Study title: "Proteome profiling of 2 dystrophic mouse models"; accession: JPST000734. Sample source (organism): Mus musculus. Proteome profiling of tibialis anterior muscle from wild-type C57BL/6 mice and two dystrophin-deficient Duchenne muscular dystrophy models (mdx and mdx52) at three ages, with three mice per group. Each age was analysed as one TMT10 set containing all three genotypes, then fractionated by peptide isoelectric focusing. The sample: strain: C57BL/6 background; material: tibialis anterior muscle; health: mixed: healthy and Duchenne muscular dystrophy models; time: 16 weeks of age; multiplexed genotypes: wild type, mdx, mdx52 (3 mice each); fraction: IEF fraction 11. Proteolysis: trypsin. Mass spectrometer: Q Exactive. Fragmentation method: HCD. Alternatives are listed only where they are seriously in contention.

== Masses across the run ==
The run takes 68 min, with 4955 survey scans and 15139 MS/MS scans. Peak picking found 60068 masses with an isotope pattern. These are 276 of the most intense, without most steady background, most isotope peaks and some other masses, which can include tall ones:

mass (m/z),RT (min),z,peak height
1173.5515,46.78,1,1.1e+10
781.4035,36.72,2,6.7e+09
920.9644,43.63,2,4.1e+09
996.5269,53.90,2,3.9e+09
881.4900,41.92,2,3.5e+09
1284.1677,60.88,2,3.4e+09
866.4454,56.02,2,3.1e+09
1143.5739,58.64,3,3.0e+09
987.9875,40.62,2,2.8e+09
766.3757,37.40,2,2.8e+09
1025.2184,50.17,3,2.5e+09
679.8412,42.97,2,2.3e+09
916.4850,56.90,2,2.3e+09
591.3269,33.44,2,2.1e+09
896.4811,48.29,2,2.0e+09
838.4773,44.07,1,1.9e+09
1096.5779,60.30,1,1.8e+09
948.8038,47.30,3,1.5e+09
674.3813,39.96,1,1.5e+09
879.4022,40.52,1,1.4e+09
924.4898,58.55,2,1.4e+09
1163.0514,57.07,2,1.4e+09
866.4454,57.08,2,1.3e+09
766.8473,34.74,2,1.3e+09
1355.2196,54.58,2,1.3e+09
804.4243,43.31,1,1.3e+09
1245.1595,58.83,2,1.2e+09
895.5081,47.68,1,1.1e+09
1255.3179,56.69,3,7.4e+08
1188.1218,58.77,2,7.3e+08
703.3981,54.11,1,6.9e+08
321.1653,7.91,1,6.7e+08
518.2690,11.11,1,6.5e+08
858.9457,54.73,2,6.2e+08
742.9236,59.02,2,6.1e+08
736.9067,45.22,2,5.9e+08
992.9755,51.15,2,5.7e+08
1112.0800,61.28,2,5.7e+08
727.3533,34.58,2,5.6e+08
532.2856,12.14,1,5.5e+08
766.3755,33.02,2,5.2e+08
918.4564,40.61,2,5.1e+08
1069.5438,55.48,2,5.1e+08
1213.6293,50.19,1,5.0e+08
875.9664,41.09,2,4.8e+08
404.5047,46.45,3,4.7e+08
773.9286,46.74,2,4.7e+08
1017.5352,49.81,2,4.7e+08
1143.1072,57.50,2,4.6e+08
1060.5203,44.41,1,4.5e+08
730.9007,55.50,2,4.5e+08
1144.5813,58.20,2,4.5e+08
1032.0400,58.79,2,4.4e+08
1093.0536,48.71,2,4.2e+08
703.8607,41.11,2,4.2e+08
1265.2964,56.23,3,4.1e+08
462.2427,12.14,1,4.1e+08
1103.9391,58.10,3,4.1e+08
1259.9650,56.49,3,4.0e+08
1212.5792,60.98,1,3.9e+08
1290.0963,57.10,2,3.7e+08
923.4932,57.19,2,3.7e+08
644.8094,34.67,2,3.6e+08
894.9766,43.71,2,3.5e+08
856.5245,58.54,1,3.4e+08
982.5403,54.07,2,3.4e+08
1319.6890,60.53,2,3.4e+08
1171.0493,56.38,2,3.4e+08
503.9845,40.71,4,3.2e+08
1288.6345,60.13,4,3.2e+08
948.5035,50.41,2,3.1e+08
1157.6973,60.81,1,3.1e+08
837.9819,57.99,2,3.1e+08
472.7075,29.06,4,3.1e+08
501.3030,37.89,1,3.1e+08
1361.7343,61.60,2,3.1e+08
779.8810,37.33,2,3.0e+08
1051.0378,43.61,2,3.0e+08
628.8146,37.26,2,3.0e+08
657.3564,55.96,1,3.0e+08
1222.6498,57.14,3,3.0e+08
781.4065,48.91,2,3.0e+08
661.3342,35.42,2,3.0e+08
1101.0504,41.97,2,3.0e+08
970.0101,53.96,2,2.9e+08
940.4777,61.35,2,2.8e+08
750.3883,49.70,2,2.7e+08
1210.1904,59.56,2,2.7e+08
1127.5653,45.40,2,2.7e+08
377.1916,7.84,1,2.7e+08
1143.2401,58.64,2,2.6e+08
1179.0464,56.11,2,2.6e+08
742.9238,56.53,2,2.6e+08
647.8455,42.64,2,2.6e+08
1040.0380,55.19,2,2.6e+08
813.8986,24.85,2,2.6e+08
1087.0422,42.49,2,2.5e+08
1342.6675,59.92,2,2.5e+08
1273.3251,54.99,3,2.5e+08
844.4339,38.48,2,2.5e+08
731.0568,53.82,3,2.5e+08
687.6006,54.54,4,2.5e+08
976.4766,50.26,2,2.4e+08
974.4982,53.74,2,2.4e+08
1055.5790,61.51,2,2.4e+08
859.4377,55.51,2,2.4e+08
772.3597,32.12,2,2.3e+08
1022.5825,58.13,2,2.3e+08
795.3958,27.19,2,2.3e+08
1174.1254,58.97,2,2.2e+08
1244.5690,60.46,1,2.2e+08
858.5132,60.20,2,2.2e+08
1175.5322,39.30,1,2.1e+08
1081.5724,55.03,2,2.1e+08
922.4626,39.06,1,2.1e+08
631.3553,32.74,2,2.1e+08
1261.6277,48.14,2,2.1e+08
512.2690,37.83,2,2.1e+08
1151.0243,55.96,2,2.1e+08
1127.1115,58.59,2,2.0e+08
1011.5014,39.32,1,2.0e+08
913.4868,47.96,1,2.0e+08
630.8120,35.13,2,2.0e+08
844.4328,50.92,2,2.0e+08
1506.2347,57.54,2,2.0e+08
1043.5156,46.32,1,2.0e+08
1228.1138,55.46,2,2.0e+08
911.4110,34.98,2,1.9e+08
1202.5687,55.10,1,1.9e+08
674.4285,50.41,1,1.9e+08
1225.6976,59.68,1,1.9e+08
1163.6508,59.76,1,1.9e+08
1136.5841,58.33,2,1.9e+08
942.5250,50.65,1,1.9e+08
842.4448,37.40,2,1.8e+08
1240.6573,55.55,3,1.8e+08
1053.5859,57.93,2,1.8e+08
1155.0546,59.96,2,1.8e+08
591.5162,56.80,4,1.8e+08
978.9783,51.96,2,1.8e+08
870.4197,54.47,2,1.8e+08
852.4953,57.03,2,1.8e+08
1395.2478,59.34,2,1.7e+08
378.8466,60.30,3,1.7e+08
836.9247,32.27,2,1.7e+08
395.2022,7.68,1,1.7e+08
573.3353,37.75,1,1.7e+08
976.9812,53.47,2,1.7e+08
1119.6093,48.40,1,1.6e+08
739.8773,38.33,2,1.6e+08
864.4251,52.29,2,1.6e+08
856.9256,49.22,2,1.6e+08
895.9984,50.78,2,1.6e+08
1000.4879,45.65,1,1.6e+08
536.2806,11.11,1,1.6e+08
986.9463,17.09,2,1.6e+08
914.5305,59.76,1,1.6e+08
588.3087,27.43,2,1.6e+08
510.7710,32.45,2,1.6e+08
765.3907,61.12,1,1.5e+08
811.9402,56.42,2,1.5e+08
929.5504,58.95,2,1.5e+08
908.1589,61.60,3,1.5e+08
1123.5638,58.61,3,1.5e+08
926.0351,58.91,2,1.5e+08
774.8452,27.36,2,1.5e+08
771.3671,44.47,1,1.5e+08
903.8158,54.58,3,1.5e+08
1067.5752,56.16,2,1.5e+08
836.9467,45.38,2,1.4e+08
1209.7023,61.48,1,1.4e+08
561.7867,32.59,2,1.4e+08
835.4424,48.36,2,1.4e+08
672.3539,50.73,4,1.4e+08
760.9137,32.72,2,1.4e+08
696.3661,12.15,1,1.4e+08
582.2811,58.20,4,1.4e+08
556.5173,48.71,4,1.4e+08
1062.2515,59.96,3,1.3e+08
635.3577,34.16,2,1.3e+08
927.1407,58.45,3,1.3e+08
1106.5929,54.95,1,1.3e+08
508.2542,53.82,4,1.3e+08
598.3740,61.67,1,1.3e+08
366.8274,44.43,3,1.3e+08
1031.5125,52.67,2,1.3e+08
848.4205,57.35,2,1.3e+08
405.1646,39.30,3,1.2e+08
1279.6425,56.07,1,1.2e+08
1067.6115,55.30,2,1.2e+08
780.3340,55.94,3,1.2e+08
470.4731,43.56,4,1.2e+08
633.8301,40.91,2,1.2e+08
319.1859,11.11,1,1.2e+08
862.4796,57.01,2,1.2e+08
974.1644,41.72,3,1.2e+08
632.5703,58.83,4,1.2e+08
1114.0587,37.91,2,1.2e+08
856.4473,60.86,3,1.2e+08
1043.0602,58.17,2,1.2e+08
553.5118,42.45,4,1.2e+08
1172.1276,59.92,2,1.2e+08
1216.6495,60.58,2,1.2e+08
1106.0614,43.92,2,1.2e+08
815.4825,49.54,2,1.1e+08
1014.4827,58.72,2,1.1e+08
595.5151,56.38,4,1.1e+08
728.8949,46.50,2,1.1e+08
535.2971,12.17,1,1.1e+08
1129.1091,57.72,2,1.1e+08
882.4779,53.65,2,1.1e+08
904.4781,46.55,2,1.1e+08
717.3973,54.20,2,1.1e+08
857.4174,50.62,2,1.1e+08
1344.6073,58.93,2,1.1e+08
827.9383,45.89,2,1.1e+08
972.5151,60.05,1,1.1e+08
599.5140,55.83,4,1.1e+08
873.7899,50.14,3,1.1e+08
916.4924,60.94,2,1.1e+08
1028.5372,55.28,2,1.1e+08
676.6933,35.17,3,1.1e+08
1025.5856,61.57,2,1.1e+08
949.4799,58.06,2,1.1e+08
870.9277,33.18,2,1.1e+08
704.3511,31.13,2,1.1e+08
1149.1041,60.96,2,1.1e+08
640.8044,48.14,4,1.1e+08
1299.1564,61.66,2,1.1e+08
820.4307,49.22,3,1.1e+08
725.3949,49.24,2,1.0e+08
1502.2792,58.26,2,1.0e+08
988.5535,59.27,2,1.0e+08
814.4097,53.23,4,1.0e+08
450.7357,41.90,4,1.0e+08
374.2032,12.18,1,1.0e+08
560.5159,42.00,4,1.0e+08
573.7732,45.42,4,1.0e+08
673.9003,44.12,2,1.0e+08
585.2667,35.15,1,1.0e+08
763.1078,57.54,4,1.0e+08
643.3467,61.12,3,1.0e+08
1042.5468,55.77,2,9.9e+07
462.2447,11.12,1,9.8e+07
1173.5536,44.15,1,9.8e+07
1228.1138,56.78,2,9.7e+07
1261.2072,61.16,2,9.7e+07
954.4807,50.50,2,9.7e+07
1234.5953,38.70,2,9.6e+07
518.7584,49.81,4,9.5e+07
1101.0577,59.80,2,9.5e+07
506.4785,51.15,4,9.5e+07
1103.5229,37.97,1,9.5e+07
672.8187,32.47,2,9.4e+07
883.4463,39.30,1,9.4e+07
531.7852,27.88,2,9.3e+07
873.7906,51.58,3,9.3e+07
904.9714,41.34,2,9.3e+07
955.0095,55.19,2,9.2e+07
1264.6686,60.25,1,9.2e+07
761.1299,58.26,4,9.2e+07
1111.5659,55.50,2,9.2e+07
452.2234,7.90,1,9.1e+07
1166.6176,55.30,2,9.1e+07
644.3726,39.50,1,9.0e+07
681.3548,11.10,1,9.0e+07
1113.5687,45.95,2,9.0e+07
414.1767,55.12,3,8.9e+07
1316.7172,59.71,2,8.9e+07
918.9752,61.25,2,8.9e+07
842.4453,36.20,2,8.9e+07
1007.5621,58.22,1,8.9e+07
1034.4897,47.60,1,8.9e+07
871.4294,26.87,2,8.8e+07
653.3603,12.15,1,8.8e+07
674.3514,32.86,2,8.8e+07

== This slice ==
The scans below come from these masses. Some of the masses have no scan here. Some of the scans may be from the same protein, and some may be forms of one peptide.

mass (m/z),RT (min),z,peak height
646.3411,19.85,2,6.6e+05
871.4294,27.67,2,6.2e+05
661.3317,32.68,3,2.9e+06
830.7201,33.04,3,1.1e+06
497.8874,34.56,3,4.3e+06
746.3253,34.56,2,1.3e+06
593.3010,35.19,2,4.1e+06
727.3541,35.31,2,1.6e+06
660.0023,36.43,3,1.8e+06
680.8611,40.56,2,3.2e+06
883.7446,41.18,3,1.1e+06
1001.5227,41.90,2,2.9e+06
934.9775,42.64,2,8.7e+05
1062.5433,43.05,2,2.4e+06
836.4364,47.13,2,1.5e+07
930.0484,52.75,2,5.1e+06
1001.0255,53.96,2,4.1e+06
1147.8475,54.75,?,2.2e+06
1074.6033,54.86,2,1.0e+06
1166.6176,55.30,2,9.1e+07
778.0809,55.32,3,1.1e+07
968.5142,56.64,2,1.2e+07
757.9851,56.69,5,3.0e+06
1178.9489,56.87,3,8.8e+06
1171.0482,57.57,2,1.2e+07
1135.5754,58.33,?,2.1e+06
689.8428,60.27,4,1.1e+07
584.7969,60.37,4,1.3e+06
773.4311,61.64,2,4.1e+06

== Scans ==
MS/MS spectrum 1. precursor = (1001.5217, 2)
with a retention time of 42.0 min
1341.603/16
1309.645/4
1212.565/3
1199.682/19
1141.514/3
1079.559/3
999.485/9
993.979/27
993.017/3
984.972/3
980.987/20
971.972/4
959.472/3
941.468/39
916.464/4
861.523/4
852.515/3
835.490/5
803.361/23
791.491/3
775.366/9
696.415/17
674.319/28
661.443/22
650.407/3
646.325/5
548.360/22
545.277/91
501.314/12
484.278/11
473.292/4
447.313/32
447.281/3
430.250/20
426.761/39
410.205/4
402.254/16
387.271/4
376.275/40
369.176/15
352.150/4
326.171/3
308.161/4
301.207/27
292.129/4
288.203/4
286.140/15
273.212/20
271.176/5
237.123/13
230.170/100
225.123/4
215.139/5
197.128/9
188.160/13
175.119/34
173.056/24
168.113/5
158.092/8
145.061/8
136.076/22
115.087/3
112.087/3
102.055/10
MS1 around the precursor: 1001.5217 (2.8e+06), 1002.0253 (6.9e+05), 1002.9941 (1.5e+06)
Call: [TMT6plex]-AEDEEE[Dehydrated]INAELTAK[TMT6plex] [85%]
Peak assignments:
102.055	imm E
197.128	internal-E[Dehydrated]I-28
215.139	internal-LT
225.123	internal-E[Dehydrated]I
230.170	whole tag
273.212	a_1
301.207	b_1
376.275	y_1
402.254	a_2
410.205	internal-E[Dehydrated]INA
430.250	b_2
447.313	y_2
545.277	b_3
548.360	y_3
646.325	a_4
661.443	y_4
674.319	b_4
775.366	a_5
803.361	b_5
861.523	y_6
993.017	parent-17^2
1141.514	b_8
1199.682	y_9
1212.565	b_9
1341.603	b_10

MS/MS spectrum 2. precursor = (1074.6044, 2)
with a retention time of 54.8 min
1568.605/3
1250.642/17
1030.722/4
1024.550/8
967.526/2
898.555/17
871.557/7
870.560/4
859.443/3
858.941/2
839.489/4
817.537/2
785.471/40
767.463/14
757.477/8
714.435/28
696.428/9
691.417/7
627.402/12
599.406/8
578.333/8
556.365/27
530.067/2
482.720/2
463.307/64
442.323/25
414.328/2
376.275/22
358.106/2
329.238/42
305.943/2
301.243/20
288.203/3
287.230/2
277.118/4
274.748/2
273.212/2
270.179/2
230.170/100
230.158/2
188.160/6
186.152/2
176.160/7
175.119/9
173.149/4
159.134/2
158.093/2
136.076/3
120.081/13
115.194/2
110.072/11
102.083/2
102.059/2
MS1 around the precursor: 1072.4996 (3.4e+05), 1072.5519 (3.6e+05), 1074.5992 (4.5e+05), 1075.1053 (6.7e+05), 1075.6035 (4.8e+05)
Call: [TMT6plex]-VLNASAIPEGQ[Deamidated]FIDSK[TMT6plex] [95%]
Peak assignments:
120.081	imm F
230.170	whole tag
277.118	internal-Q[Deamidated]F
301.243	a_1
329.238	b_1
376.275	y_1
414.328	a_2
442.323	b_2
463.307	y_2
556.365	b_3
578.333	y_3
599.406	a_4
627.402	b_4
691.417	y_4
696.428	b_5-18
714.435	b_5
757.477	a_6
767.463	b_6-18
785.471	b_6
870.560	a_7
898.555	b_7
967.526	y_6
1024.550	y_7
1250.642	y_9

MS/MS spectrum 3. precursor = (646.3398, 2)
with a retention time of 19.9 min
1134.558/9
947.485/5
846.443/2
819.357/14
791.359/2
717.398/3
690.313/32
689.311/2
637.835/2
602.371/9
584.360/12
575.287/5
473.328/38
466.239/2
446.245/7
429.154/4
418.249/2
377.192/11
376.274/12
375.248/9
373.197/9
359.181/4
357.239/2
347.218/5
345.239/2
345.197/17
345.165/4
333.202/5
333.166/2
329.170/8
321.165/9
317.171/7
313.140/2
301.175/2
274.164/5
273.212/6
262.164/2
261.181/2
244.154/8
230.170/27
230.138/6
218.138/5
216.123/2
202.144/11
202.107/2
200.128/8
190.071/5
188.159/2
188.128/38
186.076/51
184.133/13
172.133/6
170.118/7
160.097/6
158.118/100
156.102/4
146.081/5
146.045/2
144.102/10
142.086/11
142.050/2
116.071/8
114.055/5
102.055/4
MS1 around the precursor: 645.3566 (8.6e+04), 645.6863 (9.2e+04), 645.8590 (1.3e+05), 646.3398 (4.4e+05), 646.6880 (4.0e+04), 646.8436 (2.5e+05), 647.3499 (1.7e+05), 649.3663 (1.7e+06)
Call: [TMT6plex]-DTEDEPK[TMT6plex] [99%]
Peak assignments:
102.055	imm E
230.170	whole tag
345.197	b_1
376.274	y_1
418.249	a_2
446.245	b_2
473.328	y_2
575.287	b_3
584.360	y_3-18
602.371	y_3
637.835	parent-17^2
690.313	b_4
717.398	y_4
791.359	a_5
819.357	b_5
846.443	y_5
947.485	y_6

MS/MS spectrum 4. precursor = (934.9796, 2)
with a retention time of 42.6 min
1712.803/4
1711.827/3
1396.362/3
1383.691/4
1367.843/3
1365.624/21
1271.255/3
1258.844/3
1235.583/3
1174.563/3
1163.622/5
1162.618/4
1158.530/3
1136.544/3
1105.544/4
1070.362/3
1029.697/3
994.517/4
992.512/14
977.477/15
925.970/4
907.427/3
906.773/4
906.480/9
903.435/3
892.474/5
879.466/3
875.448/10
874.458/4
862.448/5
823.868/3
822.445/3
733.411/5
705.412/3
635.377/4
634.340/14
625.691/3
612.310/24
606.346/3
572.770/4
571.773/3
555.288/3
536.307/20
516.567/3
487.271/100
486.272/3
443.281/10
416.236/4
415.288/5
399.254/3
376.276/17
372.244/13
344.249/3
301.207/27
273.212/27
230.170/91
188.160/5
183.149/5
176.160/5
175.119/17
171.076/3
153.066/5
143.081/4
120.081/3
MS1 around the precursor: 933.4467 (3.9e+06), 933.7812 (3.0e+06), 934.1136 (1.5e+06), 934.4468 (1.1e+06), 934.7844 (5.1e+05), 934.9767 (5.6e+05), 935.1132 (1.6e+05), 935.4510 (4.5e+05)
Call: [TMT6plex]-AADFVEDQEVC[Carbamidomethyl]K[TMT6plex] [99%]
Peak assignments:
120.081	imm F
230.170	whole tag
273.212	a_1
301.207	b_1
344.249	a_2
372.244	b_2
376.276	y_1
487.271	b_3
536.307	y_2
606.346	a_4
634.340	b_4
635.377	y_3
705.412	a_5
733.411	b_5
862.448	b_6
874.458	y_5-18
875.448	y_5-17
892.474	y_5
925.970	parent-18^2
977.477	b_7
1105.544	b_8
1136.544	y_7

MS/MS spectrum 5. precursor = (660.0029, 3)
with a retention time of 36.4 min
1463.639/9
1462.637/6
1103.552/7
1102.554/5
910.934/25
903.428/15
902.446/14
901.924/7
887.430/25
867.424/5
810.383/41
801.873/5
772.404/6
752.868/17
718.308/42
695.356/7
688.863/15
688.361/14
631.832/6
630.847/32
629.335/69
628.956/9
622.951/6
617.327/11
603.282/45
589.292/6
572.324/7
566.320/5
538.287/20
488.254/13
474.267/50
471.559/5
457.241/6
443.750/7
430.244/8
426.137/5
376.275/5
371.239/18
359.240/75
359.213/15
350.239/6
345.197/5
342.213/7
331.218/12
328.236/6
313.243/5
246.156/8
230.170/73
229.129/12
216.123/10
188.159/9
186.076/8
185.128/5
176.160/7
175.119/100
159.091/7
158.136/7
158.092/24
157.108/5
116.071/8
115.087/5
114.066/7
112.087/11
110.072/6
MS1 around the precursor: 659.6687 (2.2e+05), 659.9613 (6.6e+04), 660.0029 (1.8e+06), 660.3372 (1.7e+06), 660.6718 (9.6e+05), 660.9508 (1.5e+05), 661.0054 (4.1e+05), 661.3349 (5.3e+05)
Call: [TMT6plex]-EEDDK[TMT6plex]WQDDLAR [99%]
Peak assignments:
112.087	imm R-17
157.108	y_1-18
158.092	y_1-17
159.091	imm W
175.119	y_1
185.128	internal-LA
229.129	y_2-17
230.170	whole tag
246.156	y_2
331.218	a_1
342.213	y_3-17
359.213	b_1
359.240	y_3
457.241	y_4-17
474.267	y_4
488.254	b_2
538.287	b_5^2
589.292	y_5
603.282	b_3
630.847	y_8^2
688.361	y_9^2
688.863	y_9^2 isotope
695.356	b_7^2
718.308	b_4
752.868	b_8^2
801.873	b_9-17^2
810.383	b_9^2
902.446	b_11^2
903.428	y_7

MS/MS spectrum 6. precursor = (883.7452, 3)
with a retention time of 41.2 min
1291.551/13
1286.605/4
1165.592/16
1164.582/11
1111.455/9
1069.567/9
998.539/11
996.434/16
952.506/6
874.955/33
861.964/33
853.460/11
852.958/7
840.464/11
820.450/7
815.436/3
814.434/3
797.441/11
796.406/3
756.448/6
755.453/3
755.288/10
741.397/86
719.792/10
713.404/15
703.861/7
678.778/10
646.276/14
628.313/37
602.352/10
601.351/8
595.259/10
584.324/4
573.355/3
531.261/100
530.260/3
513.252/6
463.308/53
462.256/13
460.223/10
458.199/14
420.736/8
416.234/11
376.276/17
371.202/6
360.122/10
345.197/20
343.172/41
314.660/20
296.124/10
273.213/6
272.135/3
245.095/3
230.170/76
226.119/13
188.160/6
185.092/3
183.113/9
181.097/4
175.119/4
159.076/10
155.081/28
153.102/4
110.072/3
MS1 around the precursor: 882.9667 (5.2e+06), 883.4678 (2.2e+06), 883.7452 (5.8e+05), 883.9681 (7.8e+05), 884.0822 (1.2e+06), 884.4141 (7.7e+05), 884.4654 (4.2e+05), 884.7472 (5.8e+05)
Call: [TMT6plex]-DADPLVTGAP[Oxidation]GAPMDLQC[Carbamidomethyl]HDAN[Ammonia-loss]R [45%] or [TMT6plex]-DADPLVTGAPGAPM[Oxidation]DLQC[Carbamidomethyl]HDAN[Ammonia-loss]R [25%]
Localization is not certain.
Peak assignments, assuming the first:
110.072	imm H
159.076	internal-TG
175.119	y_1
185.092	internal-AP[Oxidation]
226.119	internal-GAP
230.170	whole tag
272.135	y_2
343.172	y_3
345.197	b_1
416.234	b_2
458.199	y_4
513.252	b_3-18
531.261	b_3
595.259	y_5
628.313	b_4
713.404	a_5
741.397	b_5
755.288	y_6
840.464	b_6
996.434	y_8
998.539	b_8
1069.567	b_9
1111.455	y_9

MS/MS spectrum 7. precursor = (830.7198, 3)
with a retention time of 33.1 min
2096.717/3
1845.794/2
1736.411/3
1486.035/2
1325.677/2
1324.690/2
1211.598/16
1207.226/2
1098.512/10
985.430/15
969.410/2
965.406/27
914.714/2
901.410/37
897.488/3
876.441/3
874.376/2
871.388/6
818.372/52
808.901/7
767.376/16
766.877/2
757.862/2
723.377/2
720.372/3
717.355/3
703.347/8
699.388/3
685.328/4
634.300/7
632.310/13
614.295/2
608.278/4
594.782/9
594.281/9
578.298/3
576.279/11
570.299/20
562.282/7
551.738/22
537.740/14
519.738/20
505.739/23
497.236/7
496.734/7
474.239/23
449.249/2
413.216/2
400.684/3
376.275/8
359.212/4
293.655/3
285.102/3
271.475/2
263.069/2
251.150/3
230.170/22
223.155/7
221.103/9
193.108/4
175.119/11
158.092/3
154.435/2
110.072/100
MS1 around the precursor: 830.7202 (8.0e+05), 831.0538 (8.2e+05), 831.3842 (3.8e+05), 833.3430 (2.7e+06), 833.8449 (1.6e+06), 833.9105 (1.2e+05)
Call: [TMT6plex]-EDGTADM[Oxidation]HIIINGEDM[Oxidation]GPSAR [99%]
Peak assignments:
110.072	imm H
158.092	y_1-17
175.119	y_1
223.155	internal-HI-28
230.170	whole tag
251.150	internal-HI
263.069	internal-DM[Oxidation]
285.102	internal-M[Oxidation]H
359.212	b_1
413.216	y_4-17
474.239	b_2
551.738	b_8^2
570.299	y_6-64
608.278	b_9^2
614.295	b_4-18
632.310	b_4
634.300	y_6
685.328	b_5-18
703.347	b_5
818.372	b_6
871.388	y_9-64
901.410	b_7-64
965.406	b_7
985.430	y_10-64
1098.512	y_11-64
1211.598	y_12-64
1324.690	y_13-64

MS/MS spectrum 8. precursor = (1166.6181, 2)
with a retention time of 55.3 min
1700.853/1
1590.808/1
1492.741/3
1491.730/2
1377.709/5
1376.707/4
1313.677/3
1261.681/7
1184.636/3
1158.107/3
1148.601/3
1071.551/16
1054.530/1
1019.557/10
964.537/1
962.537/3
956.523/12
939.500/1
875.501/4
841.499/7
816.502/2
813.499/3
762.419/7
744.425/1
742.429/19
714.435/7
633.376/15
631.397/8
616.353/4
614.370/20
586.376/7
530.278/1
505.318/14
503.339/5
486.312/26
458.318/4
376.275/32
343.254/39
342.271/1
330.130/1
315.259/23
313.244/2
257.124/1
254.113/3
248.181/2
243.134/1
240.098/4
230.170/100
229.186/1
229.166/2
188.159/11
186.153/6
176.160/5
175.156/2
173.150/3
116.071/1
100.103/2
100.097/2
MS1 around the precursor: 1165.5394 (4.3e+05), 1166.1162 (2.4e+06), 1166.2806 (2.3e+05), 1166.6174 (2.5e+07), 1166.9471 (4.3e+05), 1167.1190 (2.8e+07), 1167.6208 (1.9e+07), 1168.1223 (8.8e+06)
Call: [TMT6plex]-LE[Methyl]QQVDDLEGSLEQEK[TMT6plex] [90%]
Peak assignments:
230.170	whole tag
243.134	internal-LE
257.124	internal-QQ
315.259	a_1
330.130	internal-VDD
343.254	b_1
376.275	y_1
458.318	a_2
486.312	b_2
505.318	y_2
586.376	a_3
614.370	b_3
616.353	y_3-17
633.376	y_3
714.435	a_4
742.429	b_4
762.419	y_4
813.499	a_5
841.499	b_5
875.501	y_5
939.500	b_6-17
956.523	b_6
962.537	y_6
1019.557	y_7
1054.530	b_7-17
1071.551	b_7
1148.601	y_8
1158.107	parent-17^2
1184.636	b_8
1261.681	y_9
1313.677	b_9
1376.707	y_10
1377.709	y_10 isotope
1491.730	y_11
1492.741	y_11 isotope
1590.808	y_12
1700.853	y_13-18

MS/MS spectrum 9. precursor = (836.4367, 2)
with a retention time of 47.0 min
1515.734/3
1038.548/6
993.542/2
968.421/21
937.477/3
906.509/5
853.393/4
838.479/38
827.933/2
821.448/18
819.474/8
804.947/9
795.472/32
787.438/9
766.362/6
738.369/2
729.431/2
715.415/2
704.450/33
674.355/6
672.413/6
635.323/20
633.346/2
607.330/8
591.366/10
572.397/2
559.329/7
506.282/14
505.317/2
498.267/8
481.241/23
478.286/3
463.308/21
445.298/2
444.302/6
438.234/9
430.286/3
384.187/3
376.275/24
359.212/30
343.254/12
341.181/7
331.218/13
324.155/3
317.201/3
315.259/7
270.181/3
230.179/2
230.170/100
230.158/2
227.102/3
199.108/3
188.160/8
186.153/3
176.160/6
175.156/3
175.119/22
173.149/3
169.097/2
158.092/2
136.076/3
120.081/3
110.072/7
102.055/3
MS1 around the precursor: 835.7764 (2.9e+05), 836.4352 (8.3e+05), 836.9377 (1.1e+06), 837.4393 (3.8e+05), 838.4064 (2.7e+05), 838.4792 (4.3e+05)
Call: [TMT6plex]-EFEMSN[Deamidated]LQSK[TMT6plex] [99%]
Peak assignments:
102.055	imm E
120.081	imm F
230.170	whole tag
331.218	a_1
359.212	b_1
376.275	y_1
445.298	y_2-18
463.308	y_2
478.286	a_2
506.282	b_2
591.366	y_3
607.330	a_3
635.323	b_3
704.450	y_4
738.369	a_4
766.362	b_4
819.474	y_5
853.393	b_5
906.509	y_6
968.421	b_6

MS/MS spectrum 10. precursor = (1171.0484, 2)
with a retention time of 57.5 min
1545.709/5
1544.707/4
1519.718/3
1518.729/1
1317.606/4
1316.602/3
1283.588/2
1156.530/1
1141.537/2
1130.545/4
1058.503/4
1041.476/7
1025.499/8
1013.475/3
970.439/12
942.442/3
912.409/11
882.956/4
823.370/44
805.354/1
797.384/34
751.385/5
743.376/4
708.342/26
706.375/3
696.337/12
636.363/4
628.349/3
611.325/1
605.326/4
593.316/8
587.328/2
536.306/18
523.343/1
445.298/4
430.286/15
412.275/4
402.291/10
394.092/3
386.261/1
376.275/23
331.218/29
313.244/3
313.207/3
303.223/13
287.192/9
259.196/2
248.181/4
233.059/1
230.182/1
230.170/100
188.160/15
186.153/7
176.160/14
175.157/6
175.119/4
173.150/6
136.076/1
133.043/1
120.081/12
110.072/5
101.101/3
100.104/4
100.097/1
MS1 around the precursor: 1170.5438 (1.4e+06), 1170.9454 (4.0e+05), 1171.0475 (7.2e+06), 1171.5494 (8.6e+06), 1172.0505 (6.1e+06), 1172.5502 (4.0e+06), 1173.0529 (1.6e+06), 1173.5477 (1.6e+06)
Call: [TMT6plex]-TVM[Dioxidation]DDFAQFLDTC[Carbamidomethyl]C[Carbamidomethyl]K[TMT6plex] [90%]
Peak assignments:
120.081	imm F
133.043	imm C(cam)
230.170	whole tag
303.223	a_1
331.218	b_1
376.275	y_1
394.092	internal-M[Dioxidation]DD
402.291	a_2
412.275	b_2-18
430.286	b_2
536.306	y_2
593.316	b_3
696.337	y_3
708.342	b_4
797.384	y_4
805.354	b_5-18
823.370	b_5
912.409	y_5
942.442	a_6
970.439	b_6
1013.475	a_7
1025.499	y_6
1041.476	b_7
1283.588	y_8-17
1316.602	b_9
1317.606	b_9 isotope
1518.729	y_10
1544.707	b_11
1545.709	b_11 isotope

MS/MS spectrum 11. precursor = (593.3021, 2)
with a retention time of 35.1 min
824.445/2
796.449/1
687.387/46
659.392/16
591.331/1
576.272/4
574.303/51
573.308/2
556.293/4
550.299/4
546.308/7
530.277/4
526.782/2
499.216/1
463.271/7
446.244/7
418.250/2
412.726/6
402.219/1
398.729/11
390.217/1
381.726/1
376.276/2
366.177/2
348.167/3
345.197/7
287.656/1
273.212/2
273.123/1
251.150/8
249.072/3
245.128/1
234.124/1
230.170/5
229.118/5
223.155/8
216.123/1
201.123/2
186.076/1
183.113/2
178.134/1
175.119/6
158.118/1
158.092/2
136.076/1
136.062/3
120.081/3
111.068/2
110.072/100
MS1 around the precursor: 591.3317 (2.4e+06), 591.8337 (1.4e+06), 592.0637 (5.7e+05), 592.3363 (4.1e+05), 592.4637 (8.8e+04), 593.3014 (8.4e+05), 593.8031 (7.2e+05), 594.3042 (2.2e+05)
Call: [TMT6plex]-DTQLHLDD [99%]
Peak assignments:
110.072	imm H
201.123	internal-LD-28
223.155	internal-LH-28
229.118	internal-LD
230.170	whole tag
249.072	y_2
251.150	internal-LH
345.197	b_1
366.177	internal-HLD
412.726	b_5^2
418.250	a_2
446.244	b_2
499.216	y_4
526.782	b_7^2
546.308	a_3
556.293	b_3-18
574.303	b_3
659.392	a_4
687.387	b_4
796.449	a_5
824.445	b_5

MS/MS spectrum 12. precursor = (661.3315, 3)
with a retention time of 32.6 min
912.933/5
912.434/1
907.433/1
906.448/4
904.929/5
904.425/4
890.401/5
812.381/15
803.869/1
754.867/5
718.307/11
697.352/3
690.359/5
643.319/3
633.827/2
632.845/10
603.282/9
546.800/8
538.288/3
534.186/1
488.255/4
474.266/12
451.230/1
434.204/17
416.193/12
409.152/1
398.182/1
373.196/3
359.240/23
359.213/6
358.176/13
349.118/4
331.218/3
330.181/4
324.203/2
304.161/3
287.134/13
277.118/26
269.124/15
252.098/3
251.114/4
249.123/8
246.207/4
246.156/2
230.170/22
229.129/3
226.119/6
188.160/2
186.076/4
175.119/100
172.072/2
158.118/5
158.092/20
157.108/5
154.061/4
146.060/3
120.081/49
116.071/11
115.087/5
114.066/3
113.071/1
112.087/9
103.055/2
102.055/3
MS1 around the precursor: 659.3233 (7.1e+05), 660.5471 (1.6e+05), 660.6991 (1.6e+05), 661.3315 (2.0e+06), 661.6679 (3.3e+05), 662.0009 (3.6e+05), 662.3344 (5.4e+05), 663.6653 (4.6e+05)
Relative to scan 5, the neutral mass is about 3.99 Da heavier. Recurring here: scan 5's b_2, b_3, b_4, b_5^2, y_1, y_2, y_3 and y_4. Moved by the same mass, divided by the ion's charge: scan 5's b_7^2 to 697.352, b_8^2 to 754.867, b_9^2 to 812.381, y_7 to 907.433, y_8^2 to 632.845.
Call: [TMT6plex]-EEDDK[TMT6plex]W[Trp->Kynurenin]QDDLAR [85%]
Peak assignments:
102.055	imm E
112.087	imm R-17
157.108	y_1-18
158.092	y_1-17
175.119	y_1
229.129	y_2-17
230.170	whole tag
246.156	y_2
331.218	a_1
359.213	b_1
359.240	y_3
474.266	y_4
488.255	b_2
538.288	b_5^2
603.282	b_3
632.845	y_8^2
690.359	y_9^2
697.352	b_7^2
718.307	b_4
754.867	b_8^2
803.869	b_9-17^2
812.381	b_9^2
890.401	y_7-17
907.433	y_7

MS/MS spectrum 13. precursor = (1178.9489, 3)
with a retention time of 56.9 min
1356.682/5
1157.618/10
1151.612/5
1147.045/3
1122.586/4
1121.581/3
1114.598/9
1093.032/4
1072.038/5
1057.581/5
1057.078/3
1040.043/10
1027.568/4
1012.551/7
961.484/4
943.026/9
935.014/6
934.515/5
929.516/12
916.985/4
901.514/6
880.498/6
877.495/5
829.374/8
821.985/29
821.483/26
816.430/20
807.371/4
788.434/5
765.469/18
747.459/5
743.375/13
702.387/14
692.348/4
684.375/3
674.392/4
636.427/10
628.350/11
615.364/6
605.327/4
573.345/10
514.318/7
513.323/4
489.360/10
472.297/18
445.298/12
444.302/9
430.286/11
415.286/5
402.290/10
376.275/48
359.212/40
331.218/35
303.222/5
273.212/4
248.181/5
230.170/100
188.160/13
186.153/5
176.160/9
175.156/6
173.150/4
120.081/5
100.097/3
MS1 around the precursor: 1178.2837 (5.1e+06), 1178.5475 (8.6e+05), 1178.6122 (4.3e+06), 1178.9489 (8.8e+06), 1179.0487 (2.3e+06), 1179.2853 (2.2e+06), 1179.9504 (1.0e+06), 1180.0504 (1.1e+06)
Call: [TMT6plex]-EITENLM[Oxidation]ATGDLDQDGK[TMT6plex]ISFDEFIK[TMT6plex] with an M+2 precursor [98%]
Peak assignments:
120.081	imm F
230.170	whole tag
331.218	a_1
359.212	b_1
376.275	y_1
415.286	internal-GK[TMT6plex]
444.302	a_2
472.297	b_2
489.360	y_2
573.345	b_3
636.427	y_3
674.392	a_4
684.375	b_4-18
702.387	b_4
747.459	y_4-18
765.469	y_4
788.434	a_5
816.430	b_5
821.483	y_10^2
821.985	y_10^2 isotope
880.498	y_5
901.514	a_6
929.516	b_6
934.515	y_12-17^2
935.014	y_12-17^2 isotope
943.026	y_12^2
1012.551	b_7-64
1027.568	y_6
1057.078	y_14^2
1057.581	y_14^2 isotope
1114.598	y_7
1356.682	b_11-64

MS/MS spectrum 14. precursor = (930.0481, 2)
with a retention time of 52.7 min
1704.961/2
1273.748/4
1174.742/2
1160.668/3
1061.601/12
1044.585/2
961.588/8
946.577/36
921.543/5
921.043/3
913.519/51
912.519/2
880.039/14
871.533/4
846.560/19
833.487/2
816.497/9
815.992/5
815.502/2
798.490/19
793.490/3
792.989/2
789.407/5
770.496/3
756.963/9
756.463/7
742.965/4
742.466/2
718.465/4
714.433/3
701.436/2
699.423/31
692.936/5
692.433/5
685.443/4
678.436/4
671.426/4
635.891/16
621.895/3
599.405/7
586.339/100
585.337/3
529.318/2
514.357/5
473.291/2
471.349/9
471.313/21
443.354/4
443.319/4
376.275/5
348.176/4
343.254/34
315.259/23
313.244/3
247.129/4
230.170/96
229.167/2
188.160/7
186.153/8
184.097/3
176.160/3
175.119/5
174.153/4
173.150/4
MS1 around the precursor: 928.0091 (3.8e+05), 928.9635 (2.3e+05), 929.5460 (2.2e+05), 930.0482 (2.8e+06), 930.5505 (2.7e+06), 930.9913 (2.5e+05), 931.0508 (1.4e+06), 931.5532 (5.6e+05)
Call: [TMT6plex]-LQDLVDK[Succinyl]LQTK[TMT6plex] [90%]
Peak assignments:
230.170	whole tag
315.259	a_1
343.254	b_1
376.275	y_1
443.319	a_2
471.313	b_2
586.339	b_3
671.426	a_4
699.423	b_4
701.436	y_4-17
718.465	y_4
770.496	a_5
798.490	b_5
913.519	b_6
921.043	parent-18^2
921.543	parent-18^2 isotope
946.577	y_5
1044.585	y_6-17
1061.601	y_6
1160.668	y_7
1273.748	y_8

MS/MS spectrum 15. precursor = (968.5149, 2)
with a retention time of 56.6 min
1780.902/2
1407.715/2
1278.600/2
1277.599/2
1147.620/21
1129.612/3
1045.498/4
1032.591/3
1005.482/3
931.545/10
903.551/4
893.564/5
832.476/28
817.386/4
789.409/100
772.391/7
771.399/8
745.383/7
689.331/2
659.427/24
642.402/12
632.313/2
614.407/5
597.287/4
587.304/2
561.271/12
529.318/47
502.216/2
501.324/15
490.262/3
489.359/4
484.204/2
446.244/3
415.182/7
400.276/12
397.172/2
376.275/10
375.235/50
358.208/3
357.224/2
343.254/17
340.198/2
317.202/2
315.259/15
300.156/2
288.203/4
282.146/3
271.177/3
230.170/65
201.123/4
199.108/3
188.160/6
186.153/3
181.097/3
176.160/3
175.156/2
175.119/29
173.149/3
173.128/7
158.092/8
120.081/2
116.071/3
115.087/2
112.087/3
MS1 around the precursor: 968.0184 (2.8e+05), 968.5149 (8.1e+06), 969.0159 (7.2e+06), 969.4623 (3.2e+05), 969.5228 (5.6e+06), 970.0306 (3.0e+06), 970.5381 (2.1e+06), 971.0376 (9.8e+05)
Call: [TMT6plex]-LGELW[Trp->Kynurenin]VTDPTTDSLR [90%]
Peak assignments:
112.087	imm R-17
158.092	y_1-17
173.128	internal-VT-28
175.119	y_1
181.097	internal-PT-18
199.108	internal-PT
201.123	internal-VT
230.170	whole tag
271.177	y_2-17
282.146	internal-GEL-18
288.203	y_2
300.156	internal-GEL
315.259	a_1
343.254	b_1
357.224	y_3-18
358.208	y_3-17
375.235	y_3
400.276	b_2
415.182	internal-TDPT
490.262	y_4
501.324	a_3
502.216	internal-PTTDS
529.318	b_3
614.407	a_4
642.402	b_4
771.399	y_7-18
789.409	y_7
832.476	b_5
903.551	a_6
931.545	b_6
1005.482	y_9
1032.591	b_7
1129.612	b_8-18
1147.620	b_8
1277.599	y_11-17
1278.600	y_11-17 isotope
1407.715	y_12

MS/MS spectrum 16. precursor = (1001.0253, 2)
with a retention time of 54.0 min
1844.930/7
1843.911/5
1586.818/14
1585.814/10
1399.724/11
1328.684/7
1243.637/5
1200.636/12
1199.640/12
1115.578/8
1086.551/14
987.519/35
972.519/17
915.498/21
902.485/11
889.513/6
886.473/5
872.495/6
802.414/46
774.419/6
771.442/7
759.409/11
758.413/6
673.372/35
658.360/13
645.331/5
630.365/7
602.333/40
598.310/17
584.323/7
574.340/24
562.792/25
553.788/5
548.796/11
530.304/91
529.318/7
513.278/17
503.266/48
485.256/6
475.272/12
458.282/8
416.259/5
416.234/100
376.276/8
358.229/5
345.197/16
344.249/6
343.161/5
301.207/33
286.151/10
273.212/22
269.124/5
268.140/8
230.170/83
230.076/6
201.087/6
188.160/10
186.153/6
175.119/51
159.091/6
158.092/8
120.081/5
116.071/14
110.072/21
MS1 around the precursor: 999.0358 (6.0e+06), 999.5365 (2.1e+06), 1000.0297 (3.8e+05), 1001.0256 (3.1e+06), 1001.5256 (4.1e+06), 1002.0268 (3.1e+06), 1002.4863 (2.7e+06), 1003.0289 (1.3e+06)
Call: [TMT6plex]-ADTVAELGEQIDNLQR [99%]
Peak assignments:
158.092	y_1-17
175.119	y_1
230.170	whole tag
273.212	a_1
286.151	y_2-17
301.207	b_1
343.161	internal-IDN
416.234	b_2
416.259	y_3
513.278	y_4-17
530.304	y_4
645.331	y_5
758.413	y_6
886.473	y_7
1115.578	b_9
1243.637	b_10

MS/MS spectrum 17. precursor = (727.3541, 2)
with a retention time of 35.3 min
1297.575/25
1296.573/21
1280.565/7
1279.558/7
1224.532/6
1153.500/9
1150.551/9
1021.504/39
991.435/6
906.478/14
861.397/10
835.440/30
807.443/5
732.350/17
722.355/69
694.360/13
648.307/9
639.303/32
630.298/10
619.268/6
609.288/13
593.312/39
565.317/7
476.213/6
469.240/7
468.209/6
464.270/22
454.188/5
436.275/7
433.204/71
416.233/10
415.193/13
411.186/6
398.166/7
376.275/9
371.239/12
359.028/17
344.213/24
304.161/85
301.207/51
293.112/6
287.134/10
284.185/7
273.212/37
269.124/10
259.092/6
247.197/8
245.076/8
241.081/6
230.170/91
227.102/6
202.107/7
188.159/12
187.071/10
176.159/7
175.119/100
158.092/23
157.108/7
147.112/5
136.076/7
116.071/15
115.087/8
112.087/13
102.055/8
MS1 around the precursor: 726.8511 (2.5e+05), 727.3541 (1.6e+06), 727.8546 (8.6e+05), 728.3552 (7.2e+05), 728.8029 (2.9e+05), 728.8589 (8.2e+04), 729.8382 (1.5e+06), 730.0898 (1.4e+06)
Call: [TMT6plex]-AYEEIADEER [99%]
Peak assignments:
102.055	imm E
112.087	imm R-17
136.076	imm Y
157.108	y_1-18
158.092	y_1-17
175.119	y_1
187.071	internal-AD
230.170	whole tag
241.081	internal-EE-18
245.076	internal-DE
259.092	internal-EE
273.212	a_1
287.134	y_2-17
293.112	internal-YE
301.207	b_1
304.161	y_2
415.193	y_3-18
433.204	y_3
436.275	a_2
464.270	b_2
565.317	a_3
593.312	b_3
619.268	y_5
694.360	a_4
722.355	b_4
732.350	y_6
807.443	a_5
835.440	b_5
861.397	y_7
906.478	b_6
1021.504	b_7
1150.551	b_8
1153.500	y_9

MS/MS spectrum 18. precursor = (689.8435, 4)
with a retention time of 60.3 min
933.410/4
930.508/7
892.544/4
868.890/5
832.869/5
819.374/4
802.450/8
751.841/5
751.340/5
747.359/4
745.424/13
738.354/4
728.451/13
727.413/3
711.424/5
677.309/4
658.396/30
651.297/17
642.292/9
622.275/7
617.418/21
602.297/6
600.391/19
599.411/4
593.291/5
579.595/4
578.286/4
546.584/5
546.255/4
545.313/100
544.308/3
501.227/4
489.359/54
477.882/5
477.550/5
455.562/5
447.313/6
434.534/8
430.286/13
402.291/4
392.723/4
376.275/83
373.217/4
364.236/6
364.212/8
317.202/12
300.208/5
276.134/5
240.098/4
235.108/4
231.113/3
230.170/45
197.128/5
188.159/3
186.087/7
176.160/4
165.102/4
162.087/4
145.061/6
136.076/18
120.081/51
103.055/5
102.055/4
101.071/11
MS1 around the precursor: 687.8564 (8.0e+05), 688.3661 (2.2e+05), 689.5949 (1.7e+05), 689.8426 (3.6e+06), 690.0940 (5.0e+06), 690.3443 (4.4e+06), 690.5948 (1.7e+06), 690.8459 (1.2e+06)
Call: [TMT6plex]-SLDLSGQAFDEAYAEFQQLK[TMT6plex] plus a calcium ion in place of two protons (+37.947 Da), site not determined [90%]
Peak assignments:
101.071	imm Q
102.055	imm E
120.081	imm F
136.076	imm Y
145.061	internal-SG
186.087	internal-GQ
230.170	whole tag
235.108	internal-AY
276.134	internal-FQ
317.202	b_1
376.275	y_1
402.291	a_2
430.286	b_2
489.359	y_2
545.313	b_3
599.411	y_3-18
600.391	y_3-17
617.418	y_3
658.396	b_4
727.413	b_5-18
728.451	y_4-17
738.354	y_10-18^2
745.424	b_5
747.359	y_10^2
802.450	b_6
892.544	y_5
930.508	b_7

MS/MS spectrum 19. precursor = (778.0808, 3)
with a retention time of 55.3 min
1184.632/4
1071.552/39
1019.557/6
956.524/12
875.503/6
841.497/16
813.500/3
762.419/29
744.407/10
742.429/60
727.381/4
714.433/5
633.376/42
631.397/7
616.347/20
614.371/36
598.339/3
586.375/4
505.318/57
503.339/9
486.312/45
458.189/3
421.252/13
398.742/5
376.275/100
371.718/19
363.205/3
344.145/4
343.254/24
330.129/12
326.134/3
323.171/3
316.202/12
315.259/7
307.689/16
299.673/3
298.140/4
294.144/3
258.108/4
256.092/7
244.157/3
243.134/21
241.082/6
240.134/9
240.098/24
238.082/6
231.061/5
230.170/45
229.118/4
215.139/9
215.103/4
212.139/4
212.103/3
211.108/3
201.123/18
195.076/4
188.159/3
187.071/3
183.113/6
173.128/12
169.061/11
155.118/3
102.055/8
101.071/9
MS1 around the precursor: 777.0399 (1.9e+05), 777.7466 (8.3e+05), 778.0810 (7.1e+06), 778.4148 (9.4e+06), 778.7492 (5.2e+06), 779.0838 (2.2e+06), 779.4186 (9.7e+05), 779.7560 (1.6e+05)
The same neutral mass as scan 8, in a different charge state and at about the same time. Recurring here: that scan's b_7, b_8, y_1, y_2, y_3, y_4, y_5 and y_7.
Call: [TMT6plex]-LE[Methyl]QQVDDLEGSLEQEK[TMT6plex] [90%]
Peak assignments:
101.071	imm Q
102.055	imm E
169.061	internal-EG-18
173.128	internal-SL-28
183.113	internal-SL-18
187.071	internal-EG
201.123	internal-SL
215.103	internal-VD
215.139	internal-LE-28
229.118	internal-DL
230.170	whole tag
231.061	internal-DD
240.098	internal-EQ-18
243.134	internal-LE
244.157	y_2-18^2
258.108	internal-EQ
315.259	a_1
330.129	internal-VDD
343.254	b_1
344.145	internal-DDL
376.275	y_1
458.189	internal-QVDD
486.312	b_2
505.318	y_2
586.375	a_3
614.371	b_3
616.347	y_3-17
633.376	y_3
714.433	a_4
742.429	b_4
744.407	y_4-18
762.419	y_4
813.500	a_5
841.497	b_5
875.503	y_5
956.524	b_6
1019.557	y_7
1071.552	b_7
1184.632	b_8

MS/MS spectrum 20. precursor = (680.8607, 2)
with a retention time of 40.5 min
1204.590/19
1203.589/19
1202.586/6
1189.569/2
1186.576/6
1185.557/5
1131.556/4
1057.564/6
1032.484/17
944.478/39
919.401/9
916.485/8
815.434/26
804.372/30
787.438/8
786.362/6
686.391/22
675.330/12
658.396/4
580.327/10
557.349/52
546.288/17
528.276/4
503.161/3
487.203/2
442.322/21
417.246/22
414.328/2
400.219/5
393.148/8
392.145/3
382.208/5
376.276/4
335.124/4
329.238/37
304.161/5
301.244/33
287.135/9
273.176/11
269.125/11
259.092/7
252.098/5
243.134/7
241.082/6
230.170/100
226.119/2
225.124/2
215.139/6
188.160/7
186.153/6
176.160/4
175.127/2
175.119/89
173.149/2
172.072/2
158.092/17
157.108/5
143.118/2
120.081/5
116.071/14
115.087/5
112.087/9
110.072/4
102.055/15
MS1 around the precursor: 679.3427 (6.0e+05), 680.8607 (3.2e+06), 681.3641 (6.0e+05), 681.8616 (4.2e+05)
Call: [TMT6plex]-VLDEEELER [99%]
Peak assignments:
102.055	imm E
112.087	imm R-17
157.108	y_1-18
158.092	y_1-17
175.119	y_1
215.139	internal-EL-28
225.124	internal-EL-18
230.170	whole tag
241.082	internal-EE-18
243.134	internal-EL
259.092	internal-EE
287.135	y_2-17
301.244	a_1
304.161	y_2
329.238	b_1
400.219	y_3-17
414.328	a_2
417.246	y_3
442.322	b_2
487.203	internal-LDEE
503.161	internal-DEEE
528.276	y_4-18
546.288	y_4
557.349	b_3
658.396	a_4
675.330	y_5
686.391	b_4
786.362	y_6-18
787.438	a_5
804.372	y_6
815.434	b_5
916.485	a_6
919.401	y_7
944.478	b_6
1032.484	y_8
1057.564	b_7

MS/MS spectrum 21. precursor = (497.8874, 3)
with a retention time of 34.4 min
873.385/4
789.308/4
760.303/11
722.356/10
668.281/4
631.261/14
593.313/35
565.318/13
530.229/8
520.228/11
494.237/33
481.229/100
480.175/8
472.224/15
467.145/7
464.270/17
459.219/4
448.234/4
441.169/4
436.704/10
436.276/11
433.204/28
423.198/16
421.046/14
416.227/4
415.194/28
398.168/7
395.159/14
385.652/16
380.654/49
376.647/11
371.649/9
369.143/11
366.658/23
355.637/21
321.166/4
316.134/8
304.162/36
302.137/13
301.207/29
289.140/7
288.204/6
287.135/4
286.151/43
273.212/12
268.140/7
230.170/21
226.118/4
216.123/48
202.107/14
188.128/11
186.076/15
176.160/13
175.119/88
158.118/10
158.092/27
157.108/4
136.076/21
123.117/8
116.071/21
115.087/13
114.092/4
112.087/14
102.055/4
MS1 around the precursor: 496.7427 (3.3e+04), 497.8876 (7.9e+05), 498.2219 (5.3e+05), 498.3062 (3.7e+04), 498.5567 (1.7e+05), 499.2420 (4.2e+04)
Relative to scan 17, the neutral mass is about 37.95 Da heavier. The peaks in common include scan 17's b_1, b_2, y_1, y_2 and y_3. Shifted by that mass: that scan's b_3 to 631.261, b_4 to 760.303, b_5 to 873.385.
Call: [TMT6plex]-AYEEIADEER with a calcium ion in place of two protons (+37.947 Da) (unlocalised) [90%]
Peak assignments:
102.055	imm E
112.087	imm R-17
136.076	imm Y
157.108	y_1-18
158.092	y_1-17
175.119	y_1
230.170	whole tag
273.212	a_1
286.151	y_2-18
287.135	y_2-17
301.207	b_1
304.162	y_2
415.194	y_3-18
433.204	y_3
436.276	a_2
464.270	b_2
631.261	b_3
760.303	b_4
873.385	b_5

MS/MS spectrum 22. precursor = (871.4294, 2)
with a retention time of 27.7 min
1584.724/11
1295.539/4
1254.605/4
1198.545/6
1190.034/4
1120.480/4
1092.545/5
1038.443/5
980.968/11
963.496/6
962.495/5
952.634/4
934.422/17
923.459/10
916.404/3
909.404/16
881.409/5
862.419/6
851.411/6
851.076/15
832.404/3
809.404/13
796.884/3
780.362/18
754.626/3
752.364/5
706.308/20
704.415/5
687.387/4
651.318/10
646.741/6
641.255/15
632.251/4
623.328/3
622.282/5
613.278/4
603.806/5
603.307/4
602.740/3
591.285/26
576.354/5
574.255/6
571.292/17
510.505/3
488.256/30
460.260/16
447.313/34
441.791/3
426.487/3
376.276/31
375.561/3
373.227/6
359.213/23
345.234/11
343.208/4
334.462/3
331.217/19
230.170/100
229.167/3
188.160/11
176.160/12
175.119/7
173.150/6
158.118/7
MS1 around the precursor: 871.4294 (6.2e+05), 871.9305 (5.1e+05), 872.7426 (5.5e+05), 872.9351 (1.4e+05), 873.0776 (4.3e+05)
Call: [TMT6plex]-EQ[Deamidated]YEEEQEAK[TMT6plex] [99%]
Peak assignments:
230.170	whole tag
331.217	a_1
359.213	b_1
376.276	y_1
447.313	y_2
460.260	a_2
488.256	b_2
576.354	y_3
623.328	a_3
651.318	b_3
687.387	y_4-17
704.415	y_4
752.364	a_4
780.362	b_4
862.419	parent-18^2
881.409	a_5
909.404	b_5
962.495	y_6
963.496	y_6 isotope
1038.443	b_6
1254.605	y_8
1295.539	b_8

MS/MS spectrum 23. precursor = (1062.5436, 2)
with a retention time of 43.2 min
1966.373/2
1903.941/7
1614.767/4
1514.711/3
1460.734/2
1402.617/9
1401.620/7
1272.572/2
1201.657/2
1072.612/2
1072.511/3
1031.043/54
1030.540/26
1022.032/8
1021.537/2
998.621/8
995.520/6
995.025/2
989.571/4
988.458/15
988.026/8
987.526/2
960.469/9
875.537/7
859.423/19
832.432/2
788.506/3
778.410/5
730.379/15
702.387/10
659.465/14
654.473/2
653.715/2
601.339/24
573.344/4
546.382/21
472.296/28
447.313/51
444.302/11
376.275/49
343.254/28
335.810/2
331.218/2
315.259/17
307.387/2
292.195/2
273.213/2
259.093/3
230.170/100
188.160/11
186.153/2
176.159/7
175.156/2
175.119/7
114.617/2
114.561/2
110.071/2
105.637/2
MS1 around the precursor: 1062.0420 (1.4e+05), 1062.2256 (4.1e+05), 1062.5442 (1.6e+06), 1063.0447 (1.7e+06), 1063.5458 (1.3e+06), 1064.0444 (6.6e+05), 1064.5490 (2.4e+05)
Call: [TMT6plex]-LEEEEEM[Oxidation]NSELVAK[TMT6plex] [99%]
Peak assignments:
230.170	whole tag
259.093	internal-EE
315.259	a_1
343.254	b_1
376.275	y_1
444.302	a_2
447.313	y_2
472.296	b_2
546.382	y_3
573.344	a_3
601.339	b_3
659.465	y_4
702.387	a_4
730.379	b_4
788.506	y_5
859.423	b_5
875.537	y_6
960.469	a_6
988.458	b_6
1030.540	parent-64^2
1031.043	parent-64^2 isotope
1072.612	y_8-64
1201.657	y_9-64
1272.572	b_9-64
1401.620	b_10-64
1402.617	b_10-64 isotope
1514.711	b_11-64

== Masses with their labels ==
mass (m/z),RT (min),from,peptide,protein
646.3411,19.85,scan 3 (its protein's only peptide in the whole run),[TMT6plex]-DTEDEPK[TMT6plex],Mapk12 (rests on one peptide)
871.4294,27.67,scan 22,[TMT6plex]-EQ[Deamidated]YEEEQEAK[TMT6plex],Myh4 (or a close relative)
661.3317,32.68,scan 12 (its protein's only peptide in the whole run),[TMT6plex]-EEDDK[TMT6plex]W[Trp->Kynurenin]QDDLAR,Limch1 (rests on one peptide)
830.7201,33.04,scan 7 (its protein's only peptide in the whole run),[TMT6plex]-EDGTADM[Oxidation]HIIINGEDM[Oxidation]GPSAR,Neurl2 (rests on one peptide)
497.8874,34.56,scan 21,"[TMT6plex]-AYEEIADEER, carrying a calcium ion in place of two protons (+37.947 Da) at an undetermined site",Myom2
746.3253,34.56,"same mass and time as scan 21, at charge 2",[TMT6plex]-AYEEIADEER with a calcium ion in place of two protons (+37.947 Da) (unlocalised),Myom2
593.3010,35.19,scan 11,[TMT6plex]-DTQLHLDD,Myh4 (or a close relative)
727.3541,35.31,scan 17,[TMT6plex]-AYEEIADEER,Myom2
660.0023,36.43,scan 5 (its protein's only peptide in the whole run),[TMT6plex]-EEDDK[TMT6plex]WQDDLAR,Limch1 (rests on one peptide)
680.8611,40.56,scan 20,[TMT6plex]-VLDEEELER,Myom2
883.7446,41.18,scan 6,[TMT6plex]-DADPLVTGAP[Oxidation]GAPMDLQC[Carbamidomethyl]HDAN[Ammonia-loss]R (only a guess),"Myom2, if the peptide is right"
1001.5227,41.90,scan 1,[TMT6plex]-AEDEEE[Dehydrated]INAELTAK[TMT6plex],Myh4 (or a close relative)
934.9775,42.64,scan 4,[TMT6plex]-AADFVEDQEVC[Carbamidomethyl]K[TMT6plex],Alb
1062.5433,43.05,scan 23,[TMT6plex]-LEEEEEM[Oxidation]NSELVAK[TMT6plex],a variant or close relative of Myh4
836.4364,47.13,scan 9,[TMT6plex]-EFEMSN[Deamidated]LQSK[TMT6plex],Myh4 (or a close relative)
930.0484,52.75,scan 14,[TMT6plex]-LQDLVDK[Succinyl]LQTK[TMT6plex],Myh4
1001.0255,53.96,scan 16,[TMT6plex]-ADTVAELGEQIDNLQR,a variant or close relative of Myh4
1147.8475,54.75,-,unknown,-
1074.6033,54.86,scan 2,[TMT6plex]-VLNASAIPEGQ[Deamidated]FIDSK[TMT6plex],Myh4 (or a close relative)
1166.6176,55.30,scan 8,[TMT6plex]-LE[Methyl]QQVDDLEGSLEQEK[TMT6plex],Myh4 (or a close relative)
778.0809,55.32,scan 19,[TMT6plex]-LE[Methyl]QQVDDLEGSLEQEK[TMT6plex],Myh4 (or a close relative)
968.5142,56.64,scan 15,[TMT6plex]-LGELW[Trp->Kynurenin]VTDPTTDSLR,Tnxb
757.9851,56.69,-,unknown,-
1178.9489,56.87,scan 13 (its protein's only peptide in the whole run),[TMT6plex]-EITENLM[Oxidation]ATGDLDQDGK[TMT6plex]ISFDEFIK[TMT6plex] with an M+2 precursor,Lcp1 (rests on one peptide)
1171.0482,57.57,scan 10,[TMT6plex]-TVM[Dioxidation]DDFAQFLDTC[Carbamidomethyl]C[Carbamidomethyl]K[TMT6plex],Alb
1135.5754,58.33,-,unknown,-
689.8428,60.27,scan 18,[TMT6plex]-SLDLSGQAFDEAYAEFQQLK[TMT6plex] with a calcium ion in place of two protons (+37.947 Da) (unlocalised),Myom2
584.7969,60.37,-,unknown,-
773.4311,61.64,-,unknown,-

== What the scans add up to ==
- Scans 1, 2, 8, 9, 11, 14, 16, 19, 22 and 23: 9 peptides of Myosin-4 (Myh4, Q5SX39) or of its close relatives.
- Scans 4 and 10: 2 peptides of Albumin (Alb, P07724). These scans cover residues 330-341 and 570-584 of its 608 residues.
- Scans 17, 18, 20 and 21: 3 peptides of Myomesin 2 (Myom2, Q14BI5). These scans cover residues 946-955, 995-1003 and 1315-1334 of its 1463 residues. Scan 6 may belong here too.